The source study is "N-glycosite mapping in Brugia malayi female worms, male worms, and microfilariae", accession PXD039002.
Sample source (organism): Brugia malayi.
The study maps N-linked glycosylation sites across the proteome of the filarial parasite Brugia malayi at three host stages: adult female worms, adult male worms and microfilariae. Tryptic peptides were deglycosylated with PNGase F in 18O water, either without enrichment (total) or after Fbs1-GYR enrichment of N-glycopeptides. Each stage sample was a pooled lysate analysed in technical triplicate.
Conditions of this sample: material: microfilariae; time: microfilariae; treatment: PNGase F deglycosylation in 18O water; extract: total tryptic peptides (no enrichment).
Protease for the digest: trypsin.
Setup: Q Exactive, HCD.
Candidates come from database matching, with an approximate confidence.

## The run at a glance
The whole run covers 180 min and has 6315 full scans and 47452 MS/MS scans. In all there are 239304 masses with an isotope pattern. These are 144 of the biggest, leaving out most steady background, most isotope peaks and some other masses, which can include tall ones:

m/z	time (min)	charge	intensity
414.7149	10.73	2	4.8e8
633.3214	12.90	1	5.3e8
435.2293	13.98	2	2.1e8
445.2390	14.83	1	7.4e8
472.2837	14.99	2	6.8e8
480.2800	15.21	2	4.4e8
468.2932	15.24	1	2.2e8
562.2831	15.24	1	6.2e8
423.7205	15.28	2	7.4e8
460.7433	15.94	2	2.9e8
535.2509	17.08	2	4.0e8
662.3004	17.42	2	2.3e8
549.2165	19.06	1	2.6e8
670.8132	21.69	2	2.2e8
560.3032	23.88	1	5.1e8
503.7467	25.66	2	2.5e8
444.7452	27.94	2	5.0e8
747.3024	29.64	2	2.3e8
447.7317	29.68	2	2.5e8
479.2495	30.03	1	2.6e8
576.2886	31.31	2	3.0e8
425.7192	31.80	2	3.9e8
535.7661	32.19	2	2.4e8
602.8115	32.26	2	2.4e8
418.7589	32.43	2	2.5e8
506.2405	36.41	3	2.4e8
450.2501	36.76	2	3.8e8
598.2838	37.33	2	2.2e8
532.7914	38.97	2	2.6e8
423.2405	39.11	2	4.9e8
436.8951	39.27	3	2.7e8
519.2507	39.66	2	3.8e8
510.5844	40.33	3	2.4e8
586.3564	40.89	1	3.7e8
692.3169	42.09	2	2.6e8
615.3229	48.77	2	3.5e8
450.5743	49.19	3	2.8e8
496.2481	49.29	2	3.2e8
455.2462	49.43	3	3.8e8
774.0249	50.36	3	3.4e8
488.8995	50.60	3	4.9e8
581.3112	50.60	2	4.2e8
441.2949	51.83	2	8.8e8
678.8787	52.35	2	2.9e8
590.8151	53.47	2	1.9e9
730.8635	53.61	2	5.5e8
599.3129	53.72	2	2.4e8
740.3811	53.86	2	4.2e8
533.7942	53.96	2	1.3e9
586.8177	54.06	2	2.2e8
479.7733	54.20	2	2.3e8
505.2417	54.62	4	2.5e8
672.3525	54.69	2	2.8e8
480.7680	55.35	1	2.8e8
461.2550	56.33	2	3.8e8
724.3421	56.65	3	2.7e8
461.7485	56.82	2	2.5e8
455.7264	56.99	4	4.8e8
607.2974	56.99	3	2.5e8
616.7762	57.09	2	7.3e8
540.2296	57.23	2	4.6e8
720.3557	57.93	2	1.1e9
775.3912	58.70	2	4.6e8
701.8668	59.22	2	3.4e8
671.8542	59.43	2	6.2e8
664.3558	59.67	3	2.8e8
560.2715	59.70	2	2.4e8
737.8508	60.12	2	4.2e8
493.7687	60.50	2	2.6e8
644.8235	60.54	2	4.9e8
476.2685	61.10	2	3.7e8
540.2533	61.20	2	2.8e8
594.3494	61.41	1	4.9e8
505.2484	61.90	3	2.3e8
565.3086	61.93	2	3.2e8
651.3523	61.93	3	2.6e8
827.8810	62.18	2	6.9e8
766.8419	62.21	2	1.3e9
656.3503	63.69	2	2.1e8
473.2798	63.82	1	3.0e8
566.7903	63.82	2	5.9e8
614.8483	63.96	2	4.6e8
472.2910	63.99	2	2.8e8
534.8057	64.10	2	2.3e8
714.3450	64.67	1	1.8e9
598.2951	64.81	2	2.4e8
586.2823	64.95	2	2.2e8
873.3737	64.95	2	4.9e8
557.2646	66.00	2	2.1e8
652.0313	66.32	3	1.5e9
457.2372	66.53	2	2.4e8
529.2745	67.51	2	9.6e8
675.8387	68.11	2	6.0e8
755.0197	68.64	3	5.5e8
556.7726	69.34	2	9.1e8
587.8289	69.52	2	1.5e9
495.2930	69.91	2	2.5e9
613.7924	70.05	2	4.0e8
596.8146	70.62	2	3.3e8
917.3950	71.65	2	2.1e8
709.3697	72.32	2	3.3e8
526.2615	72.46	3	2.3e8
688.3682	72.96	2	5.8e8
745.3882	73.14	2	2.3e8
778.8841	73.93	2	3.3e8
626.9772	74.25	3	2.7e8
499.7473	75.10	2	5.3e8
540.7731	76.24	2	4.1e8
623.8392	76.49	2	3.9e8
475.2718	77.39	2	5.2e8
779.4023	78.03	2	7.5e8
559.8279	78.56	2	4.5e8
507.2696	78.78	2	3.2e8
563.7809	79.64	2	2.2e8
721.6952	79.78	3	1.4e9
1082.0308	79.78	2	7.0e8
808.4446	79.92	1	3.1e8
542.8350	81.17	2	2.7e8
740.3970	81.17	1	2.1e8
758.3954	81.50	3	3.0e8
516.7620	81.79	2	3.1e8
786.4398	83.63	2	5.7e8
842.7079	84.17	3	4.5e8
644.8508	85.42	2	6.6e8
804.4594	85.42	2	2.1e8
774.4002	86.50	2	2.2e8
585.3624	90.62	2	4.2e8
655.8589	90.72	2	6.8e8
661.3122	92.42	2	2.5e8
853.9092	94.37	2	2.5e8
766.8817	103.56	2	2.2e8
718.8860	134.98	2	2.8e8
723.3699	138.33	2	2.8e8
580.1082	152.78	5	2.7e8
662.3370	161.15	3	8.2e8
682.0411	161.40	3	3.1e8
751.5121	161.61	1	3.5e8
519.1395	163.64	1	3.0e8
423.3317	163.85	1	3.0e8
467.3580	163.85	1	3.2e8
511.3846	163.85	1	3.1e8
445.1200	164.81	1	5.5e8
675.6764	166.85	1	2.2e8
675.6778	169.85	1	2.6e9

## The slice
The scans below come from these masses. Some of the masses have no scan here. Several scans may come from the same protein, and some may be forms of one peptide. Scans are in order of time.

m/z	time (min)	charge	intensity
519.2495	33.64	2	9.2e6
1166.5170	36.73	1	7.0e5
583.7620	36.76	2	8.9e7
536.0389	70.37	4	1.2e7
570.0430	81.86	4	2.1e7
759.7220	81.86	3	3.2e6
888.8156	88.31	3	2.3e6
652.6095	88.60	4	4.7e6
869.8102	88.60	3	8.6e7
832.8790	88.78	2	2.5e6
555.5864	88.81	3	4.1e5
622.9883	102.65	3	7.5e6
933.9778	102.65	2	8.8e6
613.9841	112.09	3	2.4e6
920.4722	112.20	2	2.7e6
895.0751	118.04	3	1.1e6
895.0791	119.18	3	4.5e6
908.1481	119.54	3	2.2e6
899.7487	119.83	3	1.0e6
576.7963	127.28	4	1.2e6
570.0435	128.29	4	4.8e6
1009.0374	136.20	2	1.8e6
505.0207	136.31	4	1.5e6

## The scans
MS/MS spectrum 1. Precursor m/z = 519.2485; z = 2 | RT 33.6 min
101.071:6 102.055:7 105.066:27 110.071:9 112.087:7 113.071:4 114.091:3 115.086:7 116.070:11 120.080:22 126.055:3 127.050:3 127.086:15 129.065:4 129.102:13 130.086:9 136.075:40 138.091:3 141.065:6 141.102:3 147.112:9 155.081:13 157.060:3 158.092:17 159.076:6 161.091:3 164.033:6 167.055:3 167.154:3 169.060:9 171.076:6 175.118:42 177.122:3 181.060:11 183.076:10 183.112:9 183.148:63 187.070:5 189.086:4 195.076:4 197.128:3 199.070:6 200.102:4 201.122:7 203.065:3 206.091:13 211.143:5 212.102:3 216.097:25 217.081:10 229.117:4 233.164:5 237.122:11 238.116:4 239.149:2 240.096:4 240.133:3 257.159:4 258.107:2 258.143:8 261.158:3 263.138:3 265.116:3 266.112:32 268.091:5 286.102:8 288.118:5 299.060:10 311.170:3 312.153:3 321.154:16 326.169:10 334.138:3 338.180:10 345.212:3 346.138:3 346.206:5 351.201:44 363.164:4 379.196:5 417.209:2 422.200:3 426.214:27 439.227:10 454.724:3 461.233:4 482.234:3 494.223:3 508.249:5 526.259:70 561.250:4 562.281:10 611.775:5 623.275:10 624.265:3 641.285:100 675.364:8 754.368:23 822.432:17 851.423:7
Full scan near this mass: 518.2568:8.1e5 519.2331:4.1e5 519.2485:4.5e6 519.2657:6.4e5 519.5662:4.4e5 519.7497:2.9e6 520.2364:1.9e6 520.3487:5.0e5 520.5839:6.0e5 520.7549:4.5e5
Annotation: 175.118 -> y1 | 338.180 -> y2 | 439.227 -> y3 | 526.259 -> y4 | 641.285 -> y5 | 754.368 -> y6 | 851.423 -> y7 | 426.214 -> y7^2 | 454.724 -> y8^2 | 187.070 -> b2 | 158.092 -> y1-NH3 | 321.154 -> y2-NH3 | 422.200 -> y3-NH3 | 508.249 -> y4-H2O | 623.275 -> y5-H2O | 624.265 -> y5-NH3 | 417.209 -> y7-H2O^2 | 169.060 -> b2-H2O | 266.112 -> b3-H2O | 379.196 -> b4-H2O | 494.223 -> b5-H2O | 102.055 -> a1 | 159.076 -> a2 | 127.086 -> int(GP-CO) | 155.081 -> int(GP) | 161.091 -> int(ST-CO) | 171.076 -> int(ST-H2O) | 183.148 -> int(PI-CO) | 189.086 -> int(ST) | 201.122 -> int(ID-CO) | 203.065 -> int(DS) | 211.143 -> int(PI) | 229.117 -> int(ID) | 237.122 -> int(TY-CO) | 265.116 -> int(TY) | 326.169 -> int(PID) | 112.087 -> Imm-R-NH3 | 136.075 -> Imm-Y
Best hit: EGPIDSTYR - 99%
Protein: Bm8240 (Bm8240, A0A1I9G8U9)

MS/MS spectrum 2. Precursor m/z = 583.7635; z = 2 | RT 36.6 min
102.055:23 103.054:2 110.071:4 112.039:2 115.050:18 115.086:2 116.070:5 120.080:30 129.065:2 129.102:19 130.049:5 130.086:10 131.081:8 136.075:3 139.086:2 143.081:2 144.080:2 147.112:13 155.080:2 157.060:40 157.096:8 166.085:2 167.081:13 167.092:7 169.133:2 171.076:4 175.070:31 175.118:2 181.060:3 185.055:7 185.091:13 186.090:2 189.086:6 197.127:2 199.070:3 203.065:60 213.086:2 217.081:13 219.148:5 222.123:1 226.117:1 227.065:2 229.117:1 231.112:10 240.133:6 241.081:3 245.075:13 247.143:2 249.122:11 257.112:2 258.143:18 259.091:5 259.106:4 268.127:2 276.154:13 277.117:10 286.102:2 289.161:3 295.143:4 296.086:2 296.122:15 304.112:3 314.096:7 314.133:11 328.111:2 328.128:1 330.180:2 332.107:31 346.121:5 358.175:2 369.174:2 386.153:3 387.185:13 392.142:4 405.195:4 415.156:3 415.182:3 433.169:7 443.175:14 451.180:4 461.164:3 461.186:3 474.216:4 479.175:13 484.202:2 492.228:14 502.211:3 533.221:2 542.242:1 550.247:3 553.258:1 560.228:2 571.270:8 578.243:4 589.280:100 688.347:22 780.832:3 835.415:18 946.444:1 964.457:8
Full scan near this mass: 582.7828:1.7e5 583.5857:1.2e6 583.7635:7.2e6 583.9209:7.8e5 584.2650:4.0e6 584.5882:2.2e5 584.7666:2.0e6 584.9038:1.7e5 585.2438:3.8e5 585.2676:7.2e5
Annotation: 147.112 -> y1 | 276.154 -> y2 | 405.195 -> y3 | 492.228 -> y4 | 589.280 -> y5 | 295.143 -> y5^2 | 688.347 -> y6 | 835.415 -> y7 | 964.457 -> y8 | 203.065 -> b2 | 332.107 -> b3 | 479.175 -> b4 | 578.243 -> b5 | 129.102 -> y1-H2O | 130.086 -> y1-NH3 | 258.143 -> y2-H2O | 387.185 -> y3-H2O | 474.216 -> y4-H2O | 571.270 -> y5-H2O | 946.444 -> y8-H2O | 185.055 -> b2-H2O | 314.096 -> b3-H2O | 461.164 -> b4-H2O | 560.228 -> b5-H2O | 175.070 -> a2 | 304.112 -> a3 | 451.180 -> a4 | 550.247 -> a5 | 157.096 -> int(PS-CO) | 167.081 -> int(PS-H2O) | 169.133 -> int(VP-CO) | 185.091 -> int(PS) | 189.086 -> int(SE-CO) | 197.127 -> int(VP) | 199.070 -> int(SE-H2O) | 217.081 -> int(SE) | 219.148 -> int(FV-CO) | 227.065 -> int(DE-H2O) | 241.081 -> int(EE-H2O) | 245.075 -> int(DE) | 247.143 -> int(FV) | 249.122 -> int(EF-CO) | 259.091 -> int(EE) | 259.106 -> int(EF-H2O) | 277.117 -> int(EF) | 296.122 -> int(PSE-H2O) | 314.133 -> int(PSE) | 328.111 -> int(SEE-H2O) | 346.121 -> int(SEE) | 392.142 -> int(DEF) | 443.175 -> int(PSEE) | 102.055 -> Imm-E | 120.080 -> Imm-F
Best hit: SDEFVPSEEK - 99%
Protein: Bm8240 (Bm8240, A0A1I9G8U9)

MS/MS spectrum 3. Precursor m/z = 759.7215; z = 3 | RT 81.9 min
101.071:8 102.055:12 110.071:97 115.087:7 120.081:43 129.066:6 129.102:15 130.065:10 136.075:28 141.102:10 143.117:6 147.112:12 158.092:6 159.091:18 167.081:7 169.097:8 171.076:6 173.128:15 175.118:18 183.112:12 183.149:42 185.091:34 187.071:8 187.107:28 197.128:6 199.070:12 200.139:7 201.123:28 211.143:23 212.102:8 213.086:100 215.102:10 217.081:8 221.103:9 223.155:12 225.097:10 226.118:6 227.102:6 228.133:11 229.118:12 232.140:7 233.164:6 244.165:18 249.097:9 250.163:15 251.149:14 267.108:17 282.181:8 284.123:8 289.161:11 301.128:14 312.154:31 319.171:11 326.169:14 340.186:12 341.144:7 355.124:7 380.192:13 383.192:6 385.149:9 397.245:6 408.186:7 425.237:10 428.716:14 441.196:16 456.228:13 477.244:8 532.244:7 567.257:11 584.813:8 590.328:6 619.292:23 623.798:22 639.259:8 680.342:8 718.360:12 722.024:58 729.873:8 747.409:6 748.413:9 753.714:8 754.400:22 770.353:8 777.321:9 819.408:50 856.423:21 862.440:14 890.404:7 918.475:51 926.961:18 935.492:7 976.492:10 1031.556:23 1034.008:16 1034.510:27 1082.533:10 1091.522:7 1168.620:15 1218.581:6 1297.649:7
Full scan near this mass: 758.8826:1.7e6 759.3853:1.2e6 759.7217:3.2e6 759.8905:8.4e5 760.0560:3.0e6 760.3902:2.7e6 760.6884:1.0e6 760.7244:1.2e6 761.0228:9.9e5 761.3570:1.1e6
Annotation: 175.118 -> y1 | 232.140 -> y2 | 319.171 -> y3 | 456.228 -> y4 | 619.292 -> y5 | 718.360 -> y6 | 819.408 -> y7 | 918.475 -> y8 | 1031.556 -> y9 | 1168.620 -> y10 | 584.813 -> y10^2 | 1297.649 -> y11 | 754.400 -> y13^2 | 862.440 -> y15^2 | 926.961 -> y16^2 | 976.492 -> y17^2 | 1034.008 -> y18^2 | 1082.533 -> y19^2 | 722.024 -> y19^3 | 211.143 -> b2 | 326.169 -> b3 | 425.237 -> b4 | 770.353 -> b7 | 623.798 -> b11^2 | 680.342 -> b12^2 | 729.873 -> b13^2 | 158.092 -> y1-NH3 | 1091.522 -> b10-H2O | 183.149 -> a2 | 397.245 -> a4 | 753.714 -> precursor-H2O^3 | 312.154 -> int(PDV) | 340.186 -> int(EPI) | 380.192 -> int(IEH) | 441.196 -> int(PDVE) | 477.244 -> int(PIEH) | 590.328 -> int(PIEHL) | 102.055 -> Imm-E | 110.071 -> Imm-H | 136.075 -> Imm-Y | 1034.510 -> y18^2 13C
Best hit: IPDVESEPIEHLVTVYHSGR - 99%
Protein: Bm8240 (Bm8240, A0A1I9G8U9)

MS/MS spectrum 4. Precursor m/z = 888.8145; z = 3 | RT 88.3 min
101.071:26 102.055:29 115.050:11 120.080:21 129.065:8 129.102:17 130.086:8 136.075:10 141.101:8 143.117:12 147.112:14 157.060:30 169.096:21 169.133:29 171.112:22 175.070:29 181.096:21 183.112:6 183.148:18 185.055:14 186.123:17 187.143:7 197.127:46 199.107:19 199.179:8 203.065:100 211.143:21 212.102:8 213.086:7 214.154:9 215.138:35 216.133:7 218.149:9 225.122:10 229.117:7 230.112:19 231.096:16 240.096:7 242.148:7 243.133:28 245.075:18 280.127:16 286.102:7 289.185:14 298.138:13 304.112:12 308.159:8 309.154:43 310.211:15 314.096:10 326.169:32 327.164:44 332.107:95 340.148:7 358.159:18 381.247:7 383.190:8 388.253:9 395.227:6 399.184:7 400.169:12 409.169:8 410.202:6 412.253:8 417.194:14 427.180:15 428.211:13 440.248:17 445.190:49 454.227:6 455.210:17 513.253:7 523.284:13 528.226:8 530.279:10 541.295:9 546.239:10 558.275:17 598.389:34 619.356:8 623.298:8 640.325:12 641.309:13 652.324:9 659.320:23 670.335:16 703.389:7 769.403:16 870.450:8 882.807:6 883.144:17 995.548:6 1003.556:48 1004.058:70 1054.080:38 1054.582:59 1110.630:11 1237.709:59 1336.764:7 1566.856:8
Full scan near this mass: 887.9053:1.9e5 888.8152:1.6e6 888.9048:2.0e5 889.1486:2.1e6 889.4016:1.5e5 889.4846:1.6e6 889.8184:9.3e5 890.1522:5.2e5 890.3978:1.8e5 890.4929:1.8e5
Annotation: 147.112 -> y1 | 218.149 -> y2 | 289.185 -> y3 | 388.253 -> y4 | 598.389 -> y6 | 1237.709 -> y11 | 619.356 -> y11^2 | 1336.764 -> y12 | 1566.856 -> y14 | 1003.556 -> y18^2 | 1054.080 -> y19^2 | 1110.630 -> y20^2 | 203.065 -> b2 | 332.107 -> b3 | 445.190 -> b4 | 558.275 -> b5 | 659.320 -> b6 | 129.102 -> y1-H2O | 130.086 -> y1-NH3 | 185.055 -> b2-H2O | 314.096 -> b3-H2O | 427.180 -> b4-H2O | 641.309 -> b6-H2O | 175.070 -> a2 | 304.112 -> a3 | 417.194 -> a4 | 530.279 -> a5 | 882.807 -> precursor-H2O^3 | 883.144 -> precursor-NH3^3 | 242.148 -> int(VAA) | 308.159 -> int(EVP-H2O) | 309.154 -> int(PTQ-H2O) | 310.211 -> int(PIV) | 326.169 -> int(EVP) | 327.164 -> int(PTQ) | 340.148 -> int(DEL-H2O) | 358.159 -> int(DEL) | 381.247 -> int(PIVA) | 428.211 -> int(TPTQ) | 440.248 -> int(PTQI) | 455.210 -> int(PVEE) | 541.295 -> int(PTQIT) | 640.325 -> int(PVEEK(cam)) | 670.335 -> int(PTQITE) | 101.071 -> Imm-Q | 102.055 -> Imm-E | 1004.058 -> y18^2 13C | 1054.582 -> y19^2 13C
Best hit: SDELLTPTQITEVPVEEK(cam)PIVAAK - 50% / SDELLTPTQITEVPVEE(cam)KPIVAAK - 10% / SDELLTPTQITEVPVE(cam)EKPIVAAK - 10% / something unlisted - 30%
Protein: Bm8240 (Bm8240, A0A1I9G8U9), if the peptide is right

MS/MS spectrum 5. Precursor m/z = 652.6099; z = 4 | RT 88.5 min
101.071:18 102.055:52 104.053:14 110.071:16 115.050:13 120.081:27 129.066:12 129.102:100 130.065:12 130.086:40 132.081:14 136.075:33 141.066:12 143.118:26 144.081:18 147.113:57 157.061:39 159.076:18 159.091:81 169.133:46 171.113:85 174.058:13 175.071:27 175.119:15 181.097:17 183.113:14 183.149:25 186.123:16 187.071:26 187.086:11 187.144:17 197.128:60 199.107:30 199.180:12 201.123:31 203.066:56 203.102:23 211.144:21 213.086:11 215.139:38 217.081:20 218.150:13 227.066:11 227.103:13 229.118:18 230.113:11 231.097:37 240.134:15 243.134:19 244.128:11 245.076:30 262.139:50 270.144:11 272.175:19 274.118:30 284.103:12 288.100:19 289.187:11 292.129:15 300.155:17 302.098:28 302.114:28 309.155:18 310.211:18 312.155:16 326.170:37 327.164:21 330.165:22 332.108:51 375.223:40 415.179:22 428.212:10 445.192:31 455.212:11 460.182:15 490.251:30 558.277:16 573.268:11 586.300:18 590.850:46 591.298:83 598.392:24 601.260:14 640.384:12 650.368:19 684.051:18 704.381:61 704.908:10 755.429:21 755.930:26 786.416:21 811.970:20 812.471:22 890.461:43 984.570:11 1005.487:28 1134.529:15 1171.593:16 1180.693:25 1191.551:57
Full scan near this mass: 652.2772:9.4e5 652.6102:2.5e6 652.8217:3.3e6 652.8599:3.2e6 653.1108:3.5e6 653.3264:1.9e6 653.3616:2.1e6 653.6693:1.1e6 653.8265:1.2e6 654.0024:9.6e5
Annotation: 147.113 -> y1 | 218.150 -> y2 | 289.187 -> y3 | 598.392 -> y6 | 984.570 -> y9 | 1180.693 -> y11 | 590.850 -> y11^2 | 640.384 -> y12^2 | 704.908 -> y13^2 | 755.429 -> y14^2 | 811.970 -> y15^2 | 650.368 -> y18^3 | 684.051 -> y19^3 | 203.066 -> b2 | 332.108 -> b3 | 445.192 -> b4 | 558.277 -> b5 | 129.102 -> y1-H2O | 130.086 -> y1-NH3 | 201.123 -> y2-NH3 | 175.071 -> a2 | 309.155 -> int(PTQ-H2O) | 310.211 -> int(PIV) | 312.155 -> int(TEV-H2O) | 326.170 -> int(EVP) | 327.164 -> int(PTQ) | 330.165 -> int(TEV) | 428.212 -> int(TPTQ) | 455.212 -> int(PVEE) | 101.071 -> Imm-Q | 102.055 -> Imm-E | 755.930 -> y14^2 13C | 812.471 -> y15^2 13C
Best hit: SDELLTPTQITEVPVEEKPIVAAK - 99%
Protein: Bm8240 (Bm8240, A0A1I9G8U9)
Probable second peptide in the scan: IGEDWITDLDK (2+), giving 171.113 -> b2 | 262.139 -> y2 | 300.155 -> b3 | 375.223 -> y3 | 415.179 -> b4 | 490.251 -> y4 | 591.298 -> y5 | 601.260 -> b5 | 704.381 -> y6 | 890.461 -> y7 | 1005.487 -> y8 | 1134.529 -> y9 | 1191.551 -> y10

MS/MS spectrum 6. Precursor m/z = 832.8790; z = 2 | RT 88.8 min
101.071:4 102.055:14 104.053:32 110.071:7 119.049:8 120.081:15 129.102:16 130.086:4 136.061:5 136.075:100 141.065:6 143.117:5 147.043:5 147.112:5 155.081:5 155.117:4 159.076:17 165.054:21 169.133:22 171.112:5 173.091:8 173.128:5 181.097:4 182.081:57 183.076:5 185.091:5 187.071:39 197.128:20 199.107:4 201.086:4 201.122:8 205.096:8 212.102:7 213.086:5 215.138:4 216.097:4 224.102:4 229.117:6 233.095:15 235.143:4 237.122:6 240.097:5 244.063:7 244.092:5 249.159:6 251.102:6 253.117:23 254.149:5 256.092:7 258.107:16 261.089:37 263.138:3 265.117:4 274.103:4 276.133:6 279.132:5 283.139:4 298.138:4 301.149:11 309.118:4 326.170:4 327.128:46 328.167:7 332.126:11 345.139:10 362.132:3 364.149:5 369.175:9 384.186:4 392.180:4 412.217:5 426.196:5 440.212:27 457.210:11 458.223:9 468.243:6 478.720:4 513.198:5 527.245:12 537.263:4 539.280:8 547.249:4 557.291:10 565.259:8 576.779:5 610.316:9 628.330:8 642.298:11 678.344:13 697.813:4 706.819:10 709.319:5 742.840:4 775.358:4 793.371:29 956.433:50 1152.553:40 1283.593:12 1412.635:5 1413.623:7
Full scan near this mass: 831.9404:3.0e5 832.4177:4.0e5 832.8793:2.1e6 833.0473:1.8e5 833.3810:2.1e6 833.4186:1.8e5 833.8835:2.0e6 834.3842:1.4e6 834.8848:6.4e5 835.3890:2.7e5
Annotation: 182.081 -> y1 | 253.117 -> y2 | 513.198 -> y4 | 709.319 -> y6 | 301.149 -> b3 | 565.259 -> b5 | 678.344 -> b6 | 793.371 -> b7 | 956.433 -> b8 | 478.720 -> b8^2 | 527.245 -> b9^2 | 1152.553 -> b10 | 576.779 -> b10^2 | 1283.593 -> b11 | 642.298 -> b11^2 | 1412.635 -> b12 | 706.819 -> b12^2 | 364.149 -> y3-H2O | 283.139 -> b3-H2O | 384.186 -> b4-H2O | 547.249 -> b5-H2O | 775.358 -> b7-H2O | 697.813 -> b12-H2O^2 | 537.263 -> a5 | 169.133 -> int(PV-CO) | 173.091 -> int(EA-CO) | 183.076 -> int(EA-H2O) | 197.128 -> int(PV) | 201.086 -> int(EA) | 201.122 -> int(LD-CO) | 229.117 -> int(LD) | 233.095 -> int(ME-CO) | 237.122 -> int(TY-CO) | 256.092 -> int(GDT-H2O) | 261.089 -> int(ME) | 265.117 -> int(TY) | 274.103 -> int(GDT) | 328.167 -> int(PVM) | 332.126 -> int(MEA) | 392.180 -> int(YLD) | 457.210 -> int(PVME) | 102.055 -> Imm-E | 104.053 -> Imm-M | 136.075 -> Imm-Y
Best hit: KGDTYLDYPVMEAY - 99%
Protein: Bm8240 (Bm8240, A0A1I9G8U9)

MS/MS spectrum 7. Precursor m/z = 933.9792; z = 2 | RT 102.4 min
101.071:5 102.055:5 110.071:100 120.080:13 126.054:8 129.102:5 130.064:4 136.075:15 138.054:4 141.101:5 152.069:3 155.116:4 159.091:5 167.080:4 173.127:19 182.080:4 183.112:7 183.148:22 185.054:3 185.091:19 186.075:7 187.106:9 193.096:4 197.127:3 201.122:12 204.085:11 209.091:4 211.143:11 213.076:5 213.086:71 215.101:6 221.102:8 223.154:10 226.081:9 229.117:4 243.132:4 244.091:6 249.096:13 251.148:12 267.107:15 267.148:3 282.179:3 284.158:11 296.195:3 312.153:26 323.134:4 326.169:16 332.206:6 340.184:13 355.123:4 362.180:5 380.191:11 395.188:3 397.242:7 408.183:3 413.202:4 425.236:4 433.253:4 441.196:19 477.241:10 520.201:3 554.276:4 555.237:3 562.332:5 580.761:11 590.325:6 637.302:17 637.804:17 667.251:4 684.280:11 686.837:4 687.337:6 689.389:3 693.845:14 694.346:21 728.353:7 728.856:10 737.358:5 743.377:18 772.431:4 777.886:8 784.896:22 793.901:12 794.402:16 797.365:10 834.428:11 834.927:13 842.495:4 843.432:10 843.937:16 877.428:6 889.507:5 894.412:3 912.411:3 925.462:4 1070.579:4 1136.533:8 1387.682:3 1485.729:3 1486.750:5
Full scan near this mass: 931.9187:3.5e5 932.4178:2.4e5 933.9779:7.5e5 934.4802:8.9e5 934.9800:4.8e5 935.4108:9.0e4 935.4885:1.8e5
Annotation: 182.080 -> y1 | 1070.579 -> y9 | 877.428 -> y15^2 | 211.143 -> b2 | 326.169 -> b3 | 425.236 -> b4 | 554.276 -> b5 | 797.365 -> b7 | 894.412 -> b8 | 1136.533 -> b10 | 637.302 -> b11^2 | 693.845 -> b12^2 | 743.377 -> b13^2 | 793.901 -> b14^2 | 843.432 -> b15^2 | 784.896 -> b14-H2O^2 | 834.428 -> b15-H2O^2 | 834.927 -> b15-NH3^2 | 183.148 -> a2 | 397.242 -> a4 | 925.462 -> precursor-NH3^2 | 312.153 -> int(PDV) | 340.184 -> int(EPI) | 362.180 -> int(IEH-H2O) | 380.191 -> int(IEH) | 441.196 -> int(PDVE) | 477.241 -> int(PIEH) | 555.237 -> int(PDVEN) | 590.325 -> int(PIEHL) | 684.280 -> int(PDVENE) | 689.389 -> int(PIEHLV) | 102.055 -> Imm-E | 110.071 -> Imm-H | 136.075 -> Imm-Y | 637.804 -> b11^2 13C | 694.346 -> b12^2 13C | 794.402 -> b14^2 13C | 843.937 -> b15^2 13C
Best hit: IPDVENEPIEHLVTVY - 99%
Protein: Bm8240 (Bm8240, A0A1I9G8U9)

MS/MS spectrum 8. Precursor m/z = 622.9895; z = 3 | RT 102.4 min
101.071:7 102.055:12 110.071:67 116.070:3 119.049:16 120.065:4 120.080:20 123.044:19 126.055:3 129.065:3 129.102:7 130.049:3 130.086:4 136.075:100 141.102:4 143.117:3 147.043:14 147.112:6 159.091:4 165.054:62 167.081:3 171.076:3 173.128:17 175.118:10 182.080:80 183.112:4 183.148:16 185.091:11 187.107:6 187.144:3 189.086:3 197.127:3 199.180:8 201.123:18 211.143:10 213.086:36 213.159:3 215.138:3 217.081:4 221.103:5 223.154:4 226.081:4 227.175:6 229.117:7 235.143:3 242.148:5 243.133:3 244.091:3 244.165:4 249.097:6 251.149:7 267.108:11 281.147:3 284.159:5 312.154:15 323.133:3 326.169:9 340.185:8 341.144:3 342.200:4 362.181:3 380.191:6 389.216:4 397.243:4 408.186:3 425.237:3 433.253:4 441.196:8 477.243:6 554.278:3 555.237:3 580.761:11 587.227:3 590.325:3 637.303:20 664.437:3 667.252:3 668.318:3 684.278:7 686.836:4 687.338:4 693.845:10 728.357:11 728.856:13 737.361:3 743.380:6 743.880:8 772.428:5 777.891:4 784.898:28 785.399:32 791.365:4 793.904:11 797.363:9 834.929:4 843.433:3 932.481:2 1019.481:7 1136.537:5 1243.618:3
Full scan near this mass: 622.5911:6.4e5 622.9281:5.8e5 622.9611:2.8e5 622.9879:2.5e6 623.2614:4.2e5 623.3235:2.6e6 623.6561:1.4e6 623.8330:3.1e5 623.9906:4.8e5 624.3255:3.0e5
Same neutral mass as scan 7, at another charge and at about the same time. The peaks in common include that scan's b7, b10, b11^2, b12^2, b13^2, b14^2, b15^2 and y1.
Annotation: 182.080 -> y1 | 281.147 -> y2 | 211.143 -> b2 | 326.169 -> b3 | 425.237 -> b4 | 554.278 -> b5 | 668.318 -> b6 | 797.363 -> b7 | 1136.537 -> b10 | 637.303 -> b11^2 | 693.845 -> b12^2 | 743.380 -> b13^2 | 793.904 -> b14^2 | 843.433 -> b15^2 | 784.898 -> b14-H2O^2 | 834.929 -> b15-NH3^2 | 183.148 -> a2 | 397.243 -> a4 | 173.128 -> int(VT-CO) | 183.112 -> int(VT-H2O) | 185.091 -> int(PD-CO) | 201.123 -> int(VT) | 213.086 -> int(PD) | 213.159 -> int(LV) | 215.138 -> int(IE-CO) | 223.154 -> int(HL-CO) | 226.081 -> int(EN-H2O) | 229.117 -> int(VE) | 243.133 -> int(IE) | 244.091 -> int(EN) | 249.097 -> int(EH-H2O) | 251.149 -> int(HL) | 267.108 -> int(EH) | 312.154 -> int(PDV) | 323.133 -> int(NEP-H2O) | 340.185 -> int(EPI) | 341.144 -> int(NEP) | 362.181 -> int(IEH-H2O) | 380.191 -> int(IEH) | 441.196 -> int(PDVE) | 477.243 -> int(PIEH) | 555.237 -> int(PDVEN) | 590.325 -> int(PIEHL) | 684.278 -> int(PDVENE) | 102.055 -> Imm-E | 110.071 -> Imm-H | 136.075 -> Imm-Y | 743.880 -> b13^2 13C | 785.399 -> b14-H2O^2 13C
Best hit: IPDVENEPIEHLVTVY - 99%
Protein: Bm8240 (Bm8240, A0A1I9G8U9)

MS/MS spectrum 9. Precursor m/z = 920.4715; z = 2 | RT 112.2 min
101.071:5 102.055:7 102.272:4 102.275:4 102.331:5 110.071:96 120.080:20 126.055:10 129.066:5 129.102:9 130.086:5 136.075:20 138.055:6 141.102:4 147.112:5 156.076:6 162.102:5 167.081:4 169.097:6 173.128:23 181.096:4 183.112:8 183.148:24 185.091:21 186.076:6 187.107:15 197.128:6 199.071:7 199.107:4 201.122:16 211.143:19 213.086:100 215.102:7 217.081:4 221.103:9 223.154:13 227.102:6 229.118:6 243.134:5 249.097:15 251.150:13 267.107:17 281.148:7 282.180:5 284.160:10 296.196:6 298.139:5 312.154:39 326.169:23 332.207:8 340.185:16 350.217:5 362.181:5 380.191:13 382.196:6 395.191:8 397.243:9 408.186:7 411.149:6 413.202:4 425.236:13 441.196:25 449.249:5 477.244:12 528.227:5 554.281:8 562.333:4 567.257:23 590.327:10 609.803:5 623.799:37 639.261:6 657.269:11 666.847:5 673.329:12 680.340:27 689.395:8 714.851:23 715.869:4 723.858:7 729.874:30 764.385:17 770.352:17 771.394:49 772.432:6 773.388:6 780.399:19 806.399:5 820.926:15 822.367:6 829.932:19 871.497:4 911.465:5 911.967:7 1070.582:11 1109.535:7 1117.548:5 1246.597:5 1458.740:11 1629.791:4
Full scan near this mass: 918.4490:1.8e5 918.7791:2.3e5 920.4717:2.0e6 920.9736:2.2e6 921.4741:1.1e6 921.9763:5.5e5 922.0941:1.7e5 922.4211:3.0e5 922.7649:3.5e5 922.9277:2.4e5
Relative to scan 3, the neutral mass is about 437.21 Da lighter. Shared peaks include scan 3's b2, b3, b4, b7, b11^2, b12^2 and b13^2. Moved by the same mass: scan 3's y6 to 281.148 (y2 here), y7 to 382.196 (y3 here).
Annotation: 281.148 -> y2 | 382.196 -> y3 | 1070.582 -> y9 | 1629.791 -> y14 | 211.143 -> b2 | 326.169 -> b3 | 425.236 -> b4 | 554.281 -> b5 | 770.352 -> b7 | 1109.535 -> b10 | 1246.597 -> b11 | 623.799 -> b11^2 | 680.340 -> b12^2 | 1458.740 -> b13 | 729.874 -> b13^2 | 780.399 -> b14^2 | 829.932 -> b15^2 | 806.399 -> y14-H2O^2 | 771.394 -> b14-H2O^2 | 820.926 -> b15-H2O^2 | 183.148 -> a2 | 397.243 -> a4 | 911.465 -> precursor-H2O^2 | 312.154 -> int(PDV) | 340.185 -> int(EPI) | 350.217 -> int(HLV) | 362.181 -> int(IEH-H2O) | 380.191 -> int(IEH) | 441.196 -> int(PDVE) | 477.244 -> int(PIEH) | 528.227 -> int(PDVES) | 590.327 -> int(PIEHL) | 657.269 -> int(PDVESE) | 689.395 -> int(PIEHLV) | 102.055 -> Imm-E | 110.071 -> Imm-H | 136.075 -> Imm-Y | 911.967 -> precursor-H2O^2 13C
Best hit: IPDVESEPIEHLVTVY - 99%
Protein: Bm8240 (Bm8240, A0A1I9G8U9)

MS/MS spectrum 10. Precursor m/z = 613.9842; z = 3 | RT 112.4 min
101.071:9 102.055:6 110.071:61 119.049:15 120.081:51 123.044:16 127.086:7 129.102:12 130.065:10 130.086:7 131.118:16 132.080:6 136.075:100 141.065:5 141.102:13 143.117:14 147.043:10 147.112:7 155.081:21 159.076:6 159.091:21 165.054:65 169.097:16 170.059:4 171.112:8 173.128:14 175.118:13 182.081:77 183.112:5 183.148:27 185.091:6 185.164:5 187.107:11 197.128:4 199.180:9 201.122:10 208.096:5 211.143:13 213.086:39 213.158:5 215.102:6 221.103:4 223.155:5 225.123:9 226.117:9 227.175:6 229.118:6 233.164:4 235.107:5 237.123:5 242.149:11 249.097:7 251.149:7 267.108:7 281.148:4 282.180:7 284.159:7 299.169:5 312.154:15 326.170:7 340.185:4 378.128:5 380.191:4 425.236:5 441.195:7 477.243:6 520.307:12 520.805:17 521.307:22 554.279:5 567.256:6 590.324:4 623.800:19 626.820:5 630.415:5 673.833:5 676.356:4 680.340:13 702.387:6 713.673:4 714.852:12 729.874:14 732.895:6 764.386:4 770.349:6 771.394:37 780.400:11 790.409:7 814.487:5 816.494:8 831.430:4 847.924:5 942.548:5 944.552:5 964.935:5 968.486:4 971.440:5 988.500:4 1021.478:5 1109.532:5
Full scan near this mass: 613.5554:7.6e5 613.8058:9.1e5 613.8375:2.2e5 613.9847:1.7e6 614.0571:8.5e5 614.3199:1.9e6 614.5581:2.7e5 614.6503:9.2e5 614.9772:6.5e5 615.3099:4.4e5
The same neutral mass as scan 9, at another charge and at about the same time. Recurring here: scan 9's b5, b7, b10, b11^2, b12^2, b13^2, b14^2 and y2.
Annotation: 182.081 -> y1 | 281.148 -> y2 | 211.143 -> b2 | 326.170 -> b3 | 425.236 -> b4 | 554.279 -> b5 | 770.349 -> b7 | 1109.532 -> b10 | 623.800 -> b11^2 | 680.340 -> b12^2 | 729.874 -> b13^2 | 780.400 -> b14^2 | 771.394 -> b14-H2O^2 | 183.148 -> a2 | 312.154 -> int(PDV) | 340.185 -> int(EPI) | 380.191 -> int(IEH) | 441.195 -> int(PDVE) | 477.243 -> int(PIEH) | 590.324 -> int(PIEHL) | 102.055 -> Imm-E | 110.071 -> Imm-H | 136.075 -> Imm-Y
Best hit: IPDVESEPIEHLVTVY - 99%
Protein: Bm8240 (Bm8240, A0A1I9G8U9)

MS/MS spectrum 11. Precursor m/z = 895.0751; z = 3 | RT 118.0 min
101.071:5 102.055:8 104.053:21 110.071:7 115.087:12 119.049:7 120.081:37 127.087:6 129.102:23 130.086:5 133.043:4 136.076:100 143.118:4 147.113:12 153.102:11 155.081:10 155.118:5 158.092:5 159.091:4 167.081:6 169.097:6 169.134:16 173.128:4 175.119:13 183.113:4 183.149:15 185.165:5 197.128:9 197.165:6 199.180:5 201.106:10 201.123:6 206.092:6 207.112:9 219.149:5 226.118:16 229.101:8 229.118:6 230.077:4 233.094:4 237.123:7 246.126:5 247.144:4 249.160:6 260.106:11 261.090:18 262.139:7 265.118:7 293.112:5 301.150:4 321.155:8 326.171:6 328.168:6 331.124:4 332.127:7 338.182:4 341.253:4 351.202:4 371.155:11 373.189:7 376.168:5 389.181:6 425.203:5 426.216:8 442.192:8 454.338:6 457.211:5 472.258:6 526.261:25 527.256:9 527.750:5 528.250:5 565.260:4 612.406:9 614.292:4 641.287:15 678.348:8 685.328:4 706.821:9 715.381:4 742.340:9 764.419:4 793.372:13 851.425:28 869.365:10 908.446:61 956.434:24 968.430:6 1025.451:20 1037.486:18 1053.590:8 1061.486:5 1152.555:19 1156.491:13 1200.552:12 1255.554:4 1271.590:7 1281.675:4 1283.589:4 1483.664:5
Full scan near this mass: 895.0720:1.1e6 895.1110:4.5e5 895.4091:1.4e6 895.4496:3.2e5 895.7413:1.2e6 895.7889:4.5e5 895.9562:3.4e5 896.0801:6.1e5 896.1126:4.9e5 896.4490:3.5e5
Relative to scan 6, the neutral mass is about 1018.46 Da heavier. Shared peaks include scan 6's b3, b5, b6, b7, b8, b10, b11 and b12^2. Moved by the same mass: that scan's y1 to 1200.552 (y10 here), y2 to 1271.590 (y11 here).
Annotation: 175.119 -> y1 | 338.182 -> y2 | 526.261 -> y4 | 641.287 -> y5 | 851.425 -> y7 | 426.216 -> y7^2 | 908.446 -> y8 | 1037.486 -> y9 | 1200.552 -> y10 | 1271.590 -> y11 | 301.150 -> b3 | 565.260 -> b5 | 678.348 -> b6 | 793.372 -> b7 | 956.434 -> b8 | 1152.555 -> b10 | 1283.589 -> b11 | 706.821 -> b12^2 | 1483.664 -> b13 | 742.340 -> b13^2 | 158.092 -> y1-NH3 | 321.155 -> y2-NH3 | 169.097 -> b2-NH3 | 127.087 -> int(GP-CO) | 155.081 -> int(GP) | 169.134 -> int(PV-CO) | 197.128 -> int(PV) | 201.123 -> int(LD-CO) | 229.118 -> int(LD) | 233.094 -> int(ME-CO) | 237.123 -> int(TY-CO) | 261.090 -> int(ME) | 265.118 -> int(TY) | 293.112 -> int(YE) | 326.171 -> int(PID) | 328.168 -> int(PVM) | 332.127 -> int(MEA) | 457.211 -> int(PVME) | 528.250 -> int(PVMEA) | 102.055 -> Imm-E | 104.053 -> Imm-M | 136.076 -> Imm-Y
Best hit: KGDTYLDYPVMEAYEGPIDSTYR - 99%
Protein: Bm8240 (Bm8240, A0A1I9G8U9)

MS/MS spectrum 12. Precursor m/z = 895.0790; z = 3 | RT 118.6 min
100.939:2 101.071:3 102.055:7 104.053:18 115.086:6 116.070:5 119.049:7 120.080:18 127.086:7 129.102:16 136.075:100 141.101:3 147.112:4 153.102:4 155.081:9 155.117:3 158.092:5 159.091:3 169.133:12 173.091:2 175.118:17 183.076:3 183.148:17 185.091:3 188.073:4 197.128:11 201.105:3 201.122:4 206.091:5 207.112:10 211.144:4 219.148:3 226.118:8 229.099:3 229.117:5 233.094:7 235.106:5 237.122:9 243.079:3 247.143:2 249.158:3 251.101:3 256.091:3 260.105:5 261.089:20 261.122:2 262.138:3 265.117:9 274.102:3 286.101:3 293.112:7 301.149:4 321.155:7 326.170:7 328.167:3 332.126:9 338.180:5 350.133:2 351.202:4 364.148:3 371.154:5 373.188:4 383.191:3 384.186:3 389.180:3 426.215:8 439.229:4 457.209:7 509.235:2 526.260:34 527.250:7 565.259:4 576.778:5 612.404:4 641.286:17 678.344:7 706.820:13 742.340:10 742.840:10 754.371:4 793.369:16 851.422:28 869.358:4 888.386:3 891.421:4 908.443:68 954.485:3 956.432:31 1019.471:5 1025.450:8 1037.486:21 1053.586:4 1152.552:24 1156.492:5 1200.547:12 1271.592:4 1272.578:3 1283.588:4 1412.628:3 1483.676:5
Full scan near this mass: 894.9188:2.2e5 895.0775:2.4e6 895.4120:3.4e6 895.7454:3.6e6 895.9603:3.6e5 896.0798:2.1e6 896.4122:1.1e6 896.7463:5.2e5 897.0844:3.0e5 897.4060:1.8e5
Same precursor as scan 11. Recurring here: scan 11's y4, y5, y7, y7^2, y8, y9, y10 and y11.
Annotation: 175.118 -> y1 | 338.180 -> y2 | 439.229 -> y3 | 526.260 -> y4 | 641.286 -> y5 | 754.371 -> y6 | 851.422 -> y7 | 426.215 -> y7^2 | 908.443 -> y8 | 1037.486 -> y9 | 1200.547 -> y10 | 1271.592 -> y11 | 301.149 -> b3 | 565.259 -> b5 | 678.344 -> b6 | 793.369 -> b7 | 956.432 -> b8 | 527.250 -> b9^2 | 1152.552 -> b10 | 576.778 -> b10^2 | 1283.588 -> b11 | 1412.628 -> b12 | 706.820 -> b12^2 | 1483.676 -> b13 | 742.340 -> b13^2 | 888.386 -> b15^2 | 158.092 -> y1-NH3 | 321.155 -> y2-NH3 | 509.235 -> y4-NH3 | 891.421 -> y8-NH3 | 1019.471 -> y9-H2O | 384.186 -> b4-H2O | 127.086 -> int(GP-CO) | 155.081 -> int(GP) | 169.133 -> int(PV-CO) | 183.148 -> int(PI-CO) | 197.128 -> int(PV) | 201.122 -> int(LD-CO) | 207.112 -> int(AY-CO) | 211.144 -> int(PI) | 229.117 -> int(LD) | 233.094 -> int(ME-CO) | 235.106 -> int(AY) | 237.122 -> int(TY-CO) | 243.079 -> int(ME-H2O) | 256.091 -> int(GDT-H2O) | 261.089 -> int(ME) | 261.122 -> int(YP) | 265.117 -> int(TY) | 274.102 -> int(GDT) | 293.112 -> int(YE) | 326.170 -> int(PID) | 328.167 -> int(PVM) | 332.126 -> int(MEA) | 350.133 -> int(YEG) | 364.148 -> int(EAY) | 383.191 -> int(GPID) | 457.209 -> int(PVME) | 102.055 -> Imm-E | 104.053 -> Imm-M | 136.075 -> Imm-Y | 742.840 -> b13^2 13C
Best hit: KGDTYLDYPVMEAYEGPIDSTYR - 99%
Protein: Bm8240 (Bm8240, A0A1I9G8U9)

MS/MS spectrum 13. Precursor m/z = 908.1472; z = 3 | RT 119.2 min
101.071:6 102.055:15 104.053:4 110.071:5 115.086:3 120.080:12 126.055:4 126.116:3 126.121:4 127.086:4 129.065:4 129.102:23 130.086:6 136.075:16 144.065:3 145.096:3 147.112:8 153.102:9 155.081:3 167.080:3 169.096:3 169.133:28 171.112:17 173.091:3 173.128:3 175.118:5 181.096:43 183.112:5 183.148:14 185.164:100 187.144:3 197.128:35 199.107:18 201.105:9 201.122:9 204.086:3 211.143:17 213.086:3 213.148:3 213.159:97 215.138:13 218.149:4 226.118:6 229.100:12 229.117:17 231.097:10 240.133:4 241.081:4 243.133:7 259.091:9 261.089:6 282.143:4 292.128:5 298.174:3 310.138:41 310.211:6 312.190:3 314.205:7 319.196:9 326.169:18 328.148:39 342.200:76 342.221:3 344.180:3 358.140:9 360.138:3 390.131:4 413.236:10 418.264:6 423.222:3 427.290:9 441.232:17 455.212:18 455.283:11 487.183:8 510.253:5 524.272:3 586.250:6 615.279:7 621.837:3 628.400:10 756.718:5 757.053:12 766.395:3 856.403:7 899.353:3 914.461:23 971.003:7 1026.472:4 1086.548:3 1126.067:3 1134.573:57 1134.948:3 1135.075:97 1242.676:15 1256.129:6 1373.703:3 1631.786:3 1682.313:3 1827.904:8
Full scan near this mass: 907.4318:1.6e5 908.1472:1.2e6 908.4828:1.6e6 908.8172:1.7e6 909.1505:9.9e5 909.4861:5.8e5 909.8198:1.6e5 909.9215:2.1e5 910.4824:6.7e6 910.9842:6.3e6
Annotation: 147.112 -> y1 | 218.149 -> y2 | 319.196 -> y3 | 418.264 -> y4 | 628.400 -> y6 | 1242.676 -> y11 | 621.837 -> y11^2 | 1373.703 -> y12 | 1631.786 -> y14 | 1827.904 -> y16 | 914.461 -> y16^2 | 971.003 -> y17^2 | 1134.573 -> y20^2 | 213.159 -> b2 | 342.200 -> b3 | 455.283 -> b4 | 129.102 -> y1-H2O | 130.086 -> y1-NH3 | 201.122 -> y2-NH3 | 1126.067 -> y20-NH3^2 | 185.164 -> a2 | 314.205 -> a3 | 427.290 -> a4 | 310.138 -> int(PTE-H2O) | 310.211 -> int(IPV) | 312.190 -> int(IPT) | 326.169 -> int(PVE) | 328.148 -> int(PTE) | 344.180 -> int(TEI) | 358.140 -> int(EMP) | 360.138 -> int(MPM) | 390.131 -> int(EEM) | 441.232 -> int(EIPT) | 455.212 -> int(PVEE) | 487.183 -> int(EEMP) | 586.250 -> int(PVEEM) | 615.279 -> int(PMEEK) | 102.055 -> Imm-E | 104.053 -> Imm-M | 1135.075 -> y20^2 13C
Best hit: IVEIPTEIPVEEMPMEEKPIVTAK - 99%
Protein: Bm8240 (Bm8240, A0A1I9G8U9)

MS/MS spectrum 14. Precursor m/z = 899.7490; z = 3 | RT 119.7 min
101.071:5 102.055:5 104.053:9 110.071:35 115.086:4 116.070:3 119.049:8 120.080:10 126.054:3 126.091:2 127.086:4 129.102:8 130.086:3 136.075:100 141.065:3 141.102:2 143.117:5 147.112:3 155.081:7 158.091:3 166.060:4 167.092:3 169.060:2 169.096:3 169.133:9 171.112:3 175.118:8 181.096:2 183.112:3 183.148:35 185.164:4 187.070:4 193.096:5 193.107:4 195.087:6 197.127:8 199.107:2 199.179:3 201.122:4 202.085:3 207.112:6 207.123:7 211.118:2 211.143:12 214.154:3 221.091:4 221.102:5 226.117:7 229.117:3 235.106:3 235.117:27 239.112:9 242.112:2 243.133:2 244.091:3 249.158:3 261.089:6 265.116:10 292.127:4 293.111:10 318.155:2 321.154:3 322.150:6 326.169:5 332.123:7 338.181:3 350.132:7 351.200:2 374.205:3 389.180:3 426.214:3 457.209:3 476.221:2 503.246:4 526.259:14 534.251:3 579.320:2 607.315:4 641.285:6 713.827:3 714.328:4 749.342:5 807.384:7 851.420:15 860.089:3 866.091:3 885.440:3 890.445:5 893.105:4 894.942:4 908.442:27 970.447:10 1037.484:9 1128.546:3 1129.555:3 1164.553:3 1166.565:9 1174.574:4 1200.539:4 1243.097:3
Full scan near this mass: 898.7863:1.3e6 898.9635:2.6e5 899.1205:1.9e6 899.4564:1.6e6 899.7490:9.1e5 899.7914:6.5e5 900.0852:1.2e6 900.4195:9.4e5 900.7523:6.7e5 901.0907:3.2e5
Compared with scan 1, this peptide measures about 1659.74 Da heavier. The peaks in common include that scan's y1, y2, y4, y5, y7 and y7^2.
Annotation: 175.118 -> y1 | 338.181 -> y2 | 526.259 -> y4 | 641.285 -> y5 | 851.420 -> y7 | 426.214 -> y7^2 | 908.442 -> y8 | 1037.484 -> y9 | 1200.539 -> y10 | 807.384 -> b7 | 970.447 -> b8 | 534.251 -> b9^2 | 1166.565 -> b10 | 713.827 -> b12^2 | 749.342 -> b13^2 | 158.091 -> y1-NH3 | 321.154 -> y2-NH3 | 169.096 -> b2-NH3 | 326.169 -> int(PID) | 332.123 -> int(MEA) | 350.132 -> int(YEG) | 457.209 -> int(PVME) | 102.055 -> Imm-E | 104.053 -> Imm-M | 136.075 -> Imm-Y | 714.328 -> b12^2 13C
Best hit: KGETYLDYPVMEAYEGPIDSTYR - 99%
Protein: Bm8240 (Bm8240, A0A1I9G8U9)

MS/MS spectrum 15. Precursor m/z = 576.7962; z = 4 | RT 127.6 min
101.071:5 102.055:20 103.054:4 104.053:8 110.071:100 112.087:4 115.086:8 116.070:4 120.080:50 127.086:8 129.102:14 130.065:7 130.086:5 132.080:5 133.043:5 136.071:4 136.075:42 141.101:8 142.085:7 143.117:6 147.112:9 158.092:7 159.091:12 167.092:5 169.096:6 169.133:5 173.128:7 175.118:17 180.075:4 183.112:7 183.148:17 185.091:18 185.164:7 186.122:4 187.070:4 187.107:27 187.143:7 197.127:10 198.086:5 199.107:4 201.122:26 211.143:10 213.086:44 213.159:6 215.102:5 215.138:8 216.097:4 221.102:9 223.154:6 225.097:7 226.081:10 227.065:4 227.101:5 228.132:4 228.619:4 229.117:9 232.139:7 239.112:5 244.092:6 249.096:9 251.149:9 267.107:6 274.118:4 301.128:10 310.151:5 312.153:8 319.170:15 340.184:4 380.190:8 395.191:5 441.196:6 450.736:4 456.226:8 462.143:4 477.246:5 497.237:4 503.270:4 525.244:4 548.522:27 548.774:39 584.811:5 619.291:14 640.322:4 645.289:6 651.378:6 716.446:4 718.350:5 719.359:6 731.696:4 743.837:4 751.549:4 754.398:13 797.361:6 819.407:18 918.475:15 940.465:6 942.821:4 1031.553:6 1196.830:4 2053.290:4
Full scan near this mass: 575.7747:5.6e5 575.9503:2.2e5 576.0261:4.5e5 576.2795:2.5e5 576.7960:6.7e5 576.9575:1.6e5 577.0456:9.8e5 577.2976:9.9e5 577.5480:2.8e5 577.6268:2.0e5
Against scan 8, the neutral mass is about 437.21 Da heavier. Recurring here: that scan's b2 and b7. Shifted by that mass: scan 8's y1 to 619.291 (y5 here), y2 to 718.350 (y6 here).
Annotation: 175.118 -> y1 | 232.139 -> y2 | 319.170 -> y3 | 456.226 -> y4 | 228.619 -> y4^2 | 619.291 -> y5 | 310.151 -> y5^2 | 718.350 -> y6 | 819.407 -> y7 | 918.475 -> y8 | 1031.553 -> y9 | 584.811 -> y10^2 | 754.398 -> y13^2 | 503.270 -> y13^3 | 940.465 -> y16^2 | 548.522 -> y19^4 | 211.143 -> b2 | 797.361 -> b7 | 158.092 -> y1-NH3 | 450.736 -> y8-H2O^2 | 640.322 -> y11-H2O^2 | 183.148 -> a2 | 312.153 -> int(PDV) | 340.184 -> int(EPI) | 380.190 -> int(IEH) | 441.196 -> int(PDVE) | 477.246 -> int(PIEH) | 102.055 -> Imm-E | 110.071 -> Imm-H | 112.087 -> Imm-R-NH3 | 136.075 -> Imm-Y | 548.774 -> y19^4 13C
Best hit: IPDVENEPIEHLVTVYHSGR - 99%
Protein: Bm8240 (Bm8240, A0A1I9G8U9)

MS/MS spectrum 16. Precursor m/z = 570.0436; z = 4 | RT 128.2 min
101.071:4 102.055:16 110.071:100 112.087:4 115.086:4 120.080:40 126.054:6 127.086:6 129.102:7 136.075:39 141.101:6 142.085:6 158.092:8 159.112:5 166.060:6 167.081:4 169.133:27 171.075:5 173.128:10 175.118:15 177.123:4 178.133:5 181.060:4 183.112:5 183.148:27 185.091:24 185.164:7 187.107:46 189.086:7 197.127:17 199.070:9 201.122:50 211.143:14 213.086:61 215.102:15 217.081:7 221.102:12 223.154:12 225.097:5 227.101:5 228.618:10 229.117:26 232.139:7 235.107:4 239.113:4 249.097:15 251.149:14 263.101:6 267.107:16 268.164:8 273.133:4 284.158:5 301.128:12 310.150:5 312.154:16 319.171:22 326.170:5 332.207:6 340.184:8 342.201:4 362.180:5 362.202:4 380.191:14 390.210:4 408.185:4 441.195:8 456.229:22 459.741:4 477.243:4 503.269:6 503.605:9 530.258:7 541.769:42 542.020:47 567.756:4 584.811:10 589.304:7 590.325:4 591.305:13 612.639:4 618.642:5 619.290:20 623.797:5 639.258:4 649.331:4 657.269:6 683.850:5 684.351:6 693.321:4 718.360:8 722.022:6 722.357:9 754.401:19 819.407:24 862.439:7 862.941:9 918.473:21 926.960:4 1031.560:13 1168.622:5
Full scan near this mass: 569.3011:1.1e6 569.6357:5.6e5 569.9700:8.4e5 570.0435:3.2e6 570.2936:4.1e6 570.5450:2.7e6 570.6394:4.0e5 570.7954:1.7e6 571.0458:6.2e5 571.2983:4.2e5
Same neutral mass as scan 3, in a different charge state, but 46 min later. Recurring here: that scan's y8, y9, y10, y10^2, y13^2, y15^2, y16^2 and y19^3.
Annotation: 175.118 -> y1 | 232.139 -> y2 | 319.171 -> y3 | 456.229 -> y4 | 228.618 -> y4^2 | 619.290 -> y5 | 310.150 -> y5^2 | 718.360 -> y6 | 819.407 -> y7 | 918.473 -> y8 | 459.741 -> y8^2 | 1031.560 -> y9 | 1168.622 -> y10 | 584.811 -> y10^2 | 390.210 -> y10^3 | 649.331 -> y11^2 | 754.401 -> y13^2 | 503.269 -> y13^3 | 862.439 -> y15^2 | 926.960 -> y16^2 | 722.022 -> y19^3 | 541.769 -> y19^4 | 211.143 -> b2 | 326.170 -> b3 | 623.797 -> b11^2 | 158.092 -> y1-NH3 | 183.148 -> a2 | 312.154 -> int(PDV) | 340.184 -> int(EPI) | 362.180 -> int(IEH-H2O) | 380.191 -> int(IEH) | 441.195 -> int(PDVE) | 477.243 -> int(PIEH) | 590.325 -> int(PIEHL) | 657.269 -> int(PDVESE) | 102.055 -> Imm-E | 110.071 -> Imm-H | 112.087 -> Imm-R-NH3 | 136.075 -> Imm-Y | 503.605 -> y13^3 13C | 542.020 -> y19^4 13C | 722.357 -> y19^3 13C | 862.941 -> y15^2 13C
Best hit: IPDVESEPIEHLVTVYHSGR - 99%
Protein: Bm8240 (Bm8240, A0A1I9G8U9)

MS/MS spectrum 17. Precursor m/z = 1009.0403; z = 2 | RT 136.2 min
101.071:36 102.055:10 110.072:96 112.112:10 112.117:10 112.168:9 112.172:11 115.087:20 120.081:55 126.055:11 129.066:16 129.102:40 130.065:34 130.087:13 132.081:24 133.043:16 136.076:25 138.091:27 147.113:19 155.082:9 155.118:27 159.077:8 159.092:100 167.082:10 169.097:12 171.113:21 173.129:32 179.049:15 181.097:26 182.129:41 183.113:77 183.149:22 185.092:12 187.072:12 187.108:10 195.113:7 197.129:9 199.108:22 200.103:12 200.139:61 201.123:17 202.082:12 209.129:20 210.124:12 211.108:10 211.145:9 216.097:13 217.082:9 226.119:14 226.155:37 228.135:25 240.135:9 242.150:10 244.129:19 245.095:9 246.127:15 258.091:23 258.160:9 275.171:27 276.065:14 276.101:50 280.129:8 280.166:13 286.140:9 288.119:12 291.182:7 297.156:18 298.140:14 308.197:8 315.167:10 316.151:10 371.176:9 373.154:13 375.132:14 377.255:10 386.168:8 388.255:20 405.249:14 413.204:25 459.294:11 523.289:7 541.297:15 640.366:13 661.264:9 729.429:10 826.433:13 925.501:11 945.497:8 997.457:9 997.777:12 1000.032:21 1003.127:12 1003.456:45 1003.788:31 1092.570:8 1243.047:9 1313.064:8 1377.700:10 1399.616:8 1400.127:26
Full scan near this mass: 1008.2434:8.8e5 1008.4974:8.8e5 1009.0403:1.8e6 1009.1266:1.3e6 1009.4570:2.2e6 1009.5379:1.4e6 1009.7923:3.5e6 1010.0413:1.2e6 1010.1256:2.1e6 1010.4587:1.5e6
Annotation: 147.113 -> y1 | 275.171 -> y3 | 388.255 -> y4 | 459.294 -> y5 | 729.429 -> y8 | 945.497 -> y10 | 1092.570 -> y11 | 1377.700 -> y14 | 226.155 -> b2 | 541.297 -> b5 | 640.366 -> b6 | 826.433 -> b8 | 925.501 -> b9 | 129.102 -> y1-H2O | 130.087 -> y1-NH3 | 200.139 -> y2-H2O | 201.123 -> y2-NH3 | 209.129 -> b2-NH3 | 523.289 -> b5-H2O | 1000.032 -> precursor-H2O^2 | 101.071 -> Imm-Q | 102.055 -> Imm-E | 120.081 -> Imm-F
Best hit: KPTVDVGEVFTDAAQALGAK - 85% / something unlisted - 15%
Protein: Bm8240 (Bm8240, A0A1I9G8U9)

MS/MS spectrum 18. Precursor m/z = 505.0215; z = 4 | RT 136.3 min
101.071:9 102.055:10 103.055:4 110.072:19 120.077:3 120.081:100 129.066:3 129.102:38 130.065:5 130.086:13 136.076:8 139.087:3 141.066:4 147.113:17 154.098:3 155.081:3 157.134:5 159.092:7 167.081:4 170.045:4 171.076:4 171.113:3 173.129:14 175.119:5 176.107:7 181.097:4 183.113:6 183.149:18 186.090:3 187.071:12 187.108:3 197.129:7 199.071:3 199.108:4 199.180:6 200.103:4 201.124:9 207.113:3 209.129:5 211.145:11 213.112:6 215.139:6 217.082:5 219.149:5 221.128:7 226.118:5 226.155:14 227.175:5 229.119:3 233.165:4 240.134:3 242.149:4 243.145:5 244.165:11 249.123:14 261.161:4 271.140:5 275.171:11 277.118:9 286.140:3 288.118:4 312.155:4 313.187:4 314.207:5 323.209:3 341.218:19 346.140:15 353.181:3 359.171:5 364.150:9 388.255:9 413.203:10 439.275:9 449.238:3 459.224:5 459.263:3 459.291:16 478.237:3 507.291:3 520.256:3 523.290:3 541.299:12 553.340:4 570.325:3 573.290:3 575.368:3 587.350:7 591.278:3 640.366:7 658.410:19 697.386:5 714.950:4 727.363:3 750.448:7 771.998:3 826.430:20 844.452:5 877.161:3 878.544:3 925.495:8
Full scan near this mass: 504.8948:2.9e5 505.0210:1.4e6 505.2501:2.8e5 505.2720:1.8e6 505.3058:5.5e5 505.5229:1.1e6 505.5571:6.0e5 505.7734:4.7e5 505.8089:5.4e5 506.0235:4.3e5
Same neutral mass as scan 17, in a different charge state and at about the same time. The peaks in common include that scan's b5, b6, b8, b9, y1, y3, y4 and y5.
Annotation: 147.113 -> y1 | 275.171 -> y3 | 388.255 -> y4 | 459.291 -> y5 | 587.350 -> y6 | 844.452 -> y9 | 226.155 -> b2 | 541.299 -> b5 | 640.366 -> b6 | 697.386 -> b7 | 826.430 -> b8 | 925.495 -> b9 | 129.102 -> y1-H2O | 130.086 -> y1-NH3 | 201.124 -> y2-NH3 | 570.325 -> y6-NH3 | 209.129 -> b2-NH3 | 523.290 -> b5-H2O | 242.149 -> int(ALG) | 271.140 -> int(AAQ) | 286.140 -> int(VGE) | 288.118 -> int(TDA) | 313.187 -> int(QAL) | 346.140 -> int(FTD-H2O) | 364.150 -> int(FTD) | 413.203 -> int(PTVD) | 101.071 -> Imm-Q | 102.055 -> Imm-E | 120.081 -> Imm-F
Best hit: KPTVDVGEVFTDAAQALGAK - 99%
Protein: Bm8240 (Bm8240, A0A1I9G8U9)

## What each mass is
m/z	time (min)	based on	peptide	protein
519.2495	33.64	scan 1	EGPIDSTYR	Bm8240 (A0A1I9G8U9)
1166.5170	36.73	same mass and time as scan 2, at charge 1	SDEFVPSEEK	Bm8240 (A0A1I9G8U9)
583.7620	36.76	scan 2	SDEFVPSEEK	Bm8240 (A0A1I9G8U9)
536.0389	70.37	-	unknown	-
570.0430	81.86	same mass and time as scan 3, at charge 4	IPDVESEPIEHLVTVYHSGR	Bm8240 (A0A1I9G8U9)
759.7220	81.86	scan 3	IPDVESEPIEHLVTVYHSGR	Bm8240 (A0A1I9G8U9)
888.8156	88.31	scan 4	SDELLTPTQITEVPVEEK(cam)PIVAAK (uncertain)	Bm8240 (A0A1I9G8U9), if the peptide is right
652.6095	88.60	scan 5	SDELLTPTQITEVPVEEKPIVAAK	Bm8240 (A0A1I9G8U9)
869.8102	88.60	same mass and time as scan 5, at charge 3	SDELLTPTQITEVPVEEKPIVAAK	Bm8240 (A0A1I9G8U9)
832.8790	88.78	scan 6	KGDTYLDYPVMEAY	Bm8240 (A0A1I9G8U9)
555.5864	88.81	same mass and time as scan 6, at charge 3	KGDTYLDYPVMEAY	Bm8240 (A0A1I9G8U9)
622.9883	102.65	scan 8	IPDVENEPIEHLVTVY	Bm8240 (A0A1I9G8U9)
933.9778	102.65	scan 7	IPDVENEPIEHLVTVY	Bm8240 (A0A1I9G8U9)
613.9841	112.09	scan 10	IPDVESEPIEHLVTVY	Bm8240 (A0A1I9G8U9)
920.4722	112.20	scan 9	IPDVESEPIEHLVTVY	Bm8240 (A0A1I9G8U9)
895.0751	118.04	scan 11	KGDTYLDYPVMEAYEGPIDSTYR	Bm8240 (A0A1I9G8U9)
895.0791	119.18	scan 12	KGDTYLDYPVMEAYEGPIDSTYR	Bm8240 (A0A1I9G8U9)
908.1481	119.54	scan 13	IVEIPTEIPVEEMPMEEKPIVTAK	Bm8240 (A0A1I9G8U9)
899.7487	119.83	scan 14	KGETYLDYPVMEAYEGPIDSTYR	Bm8240 (A0A1I9G8U9)
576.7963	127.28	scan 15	IPDVENEPIEHLVTVYHSGR	Bm8240 (A0A1I9G8U9)
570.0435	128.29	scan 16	IPDVESEPIEHLVTVYHSGR	Bm8240 (A0A1I9G8U9)
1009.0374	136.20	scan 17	KPTVDVGEVFTDAAQALGAK	Bm8240 (A0A1I9G8U9)
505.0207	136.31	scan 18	KPTVDVGEVFTDAAQALGAK	Bm8240 (A0A1I9G8U9)

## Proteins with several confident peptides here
- Scans 1, 2, 3, 5, 6, 7, 8, 9, 10, 11, 12, 13, 14, 15, 16, 17 and 18: 12 peptides of Bm8240 (Bm8240, A0A1I9G8U9). These scans cover residues 16-45, 73-96, 104-146, 226-249, 257-279 and 746-765 of its 790 residues. Scan 4 may belong here too.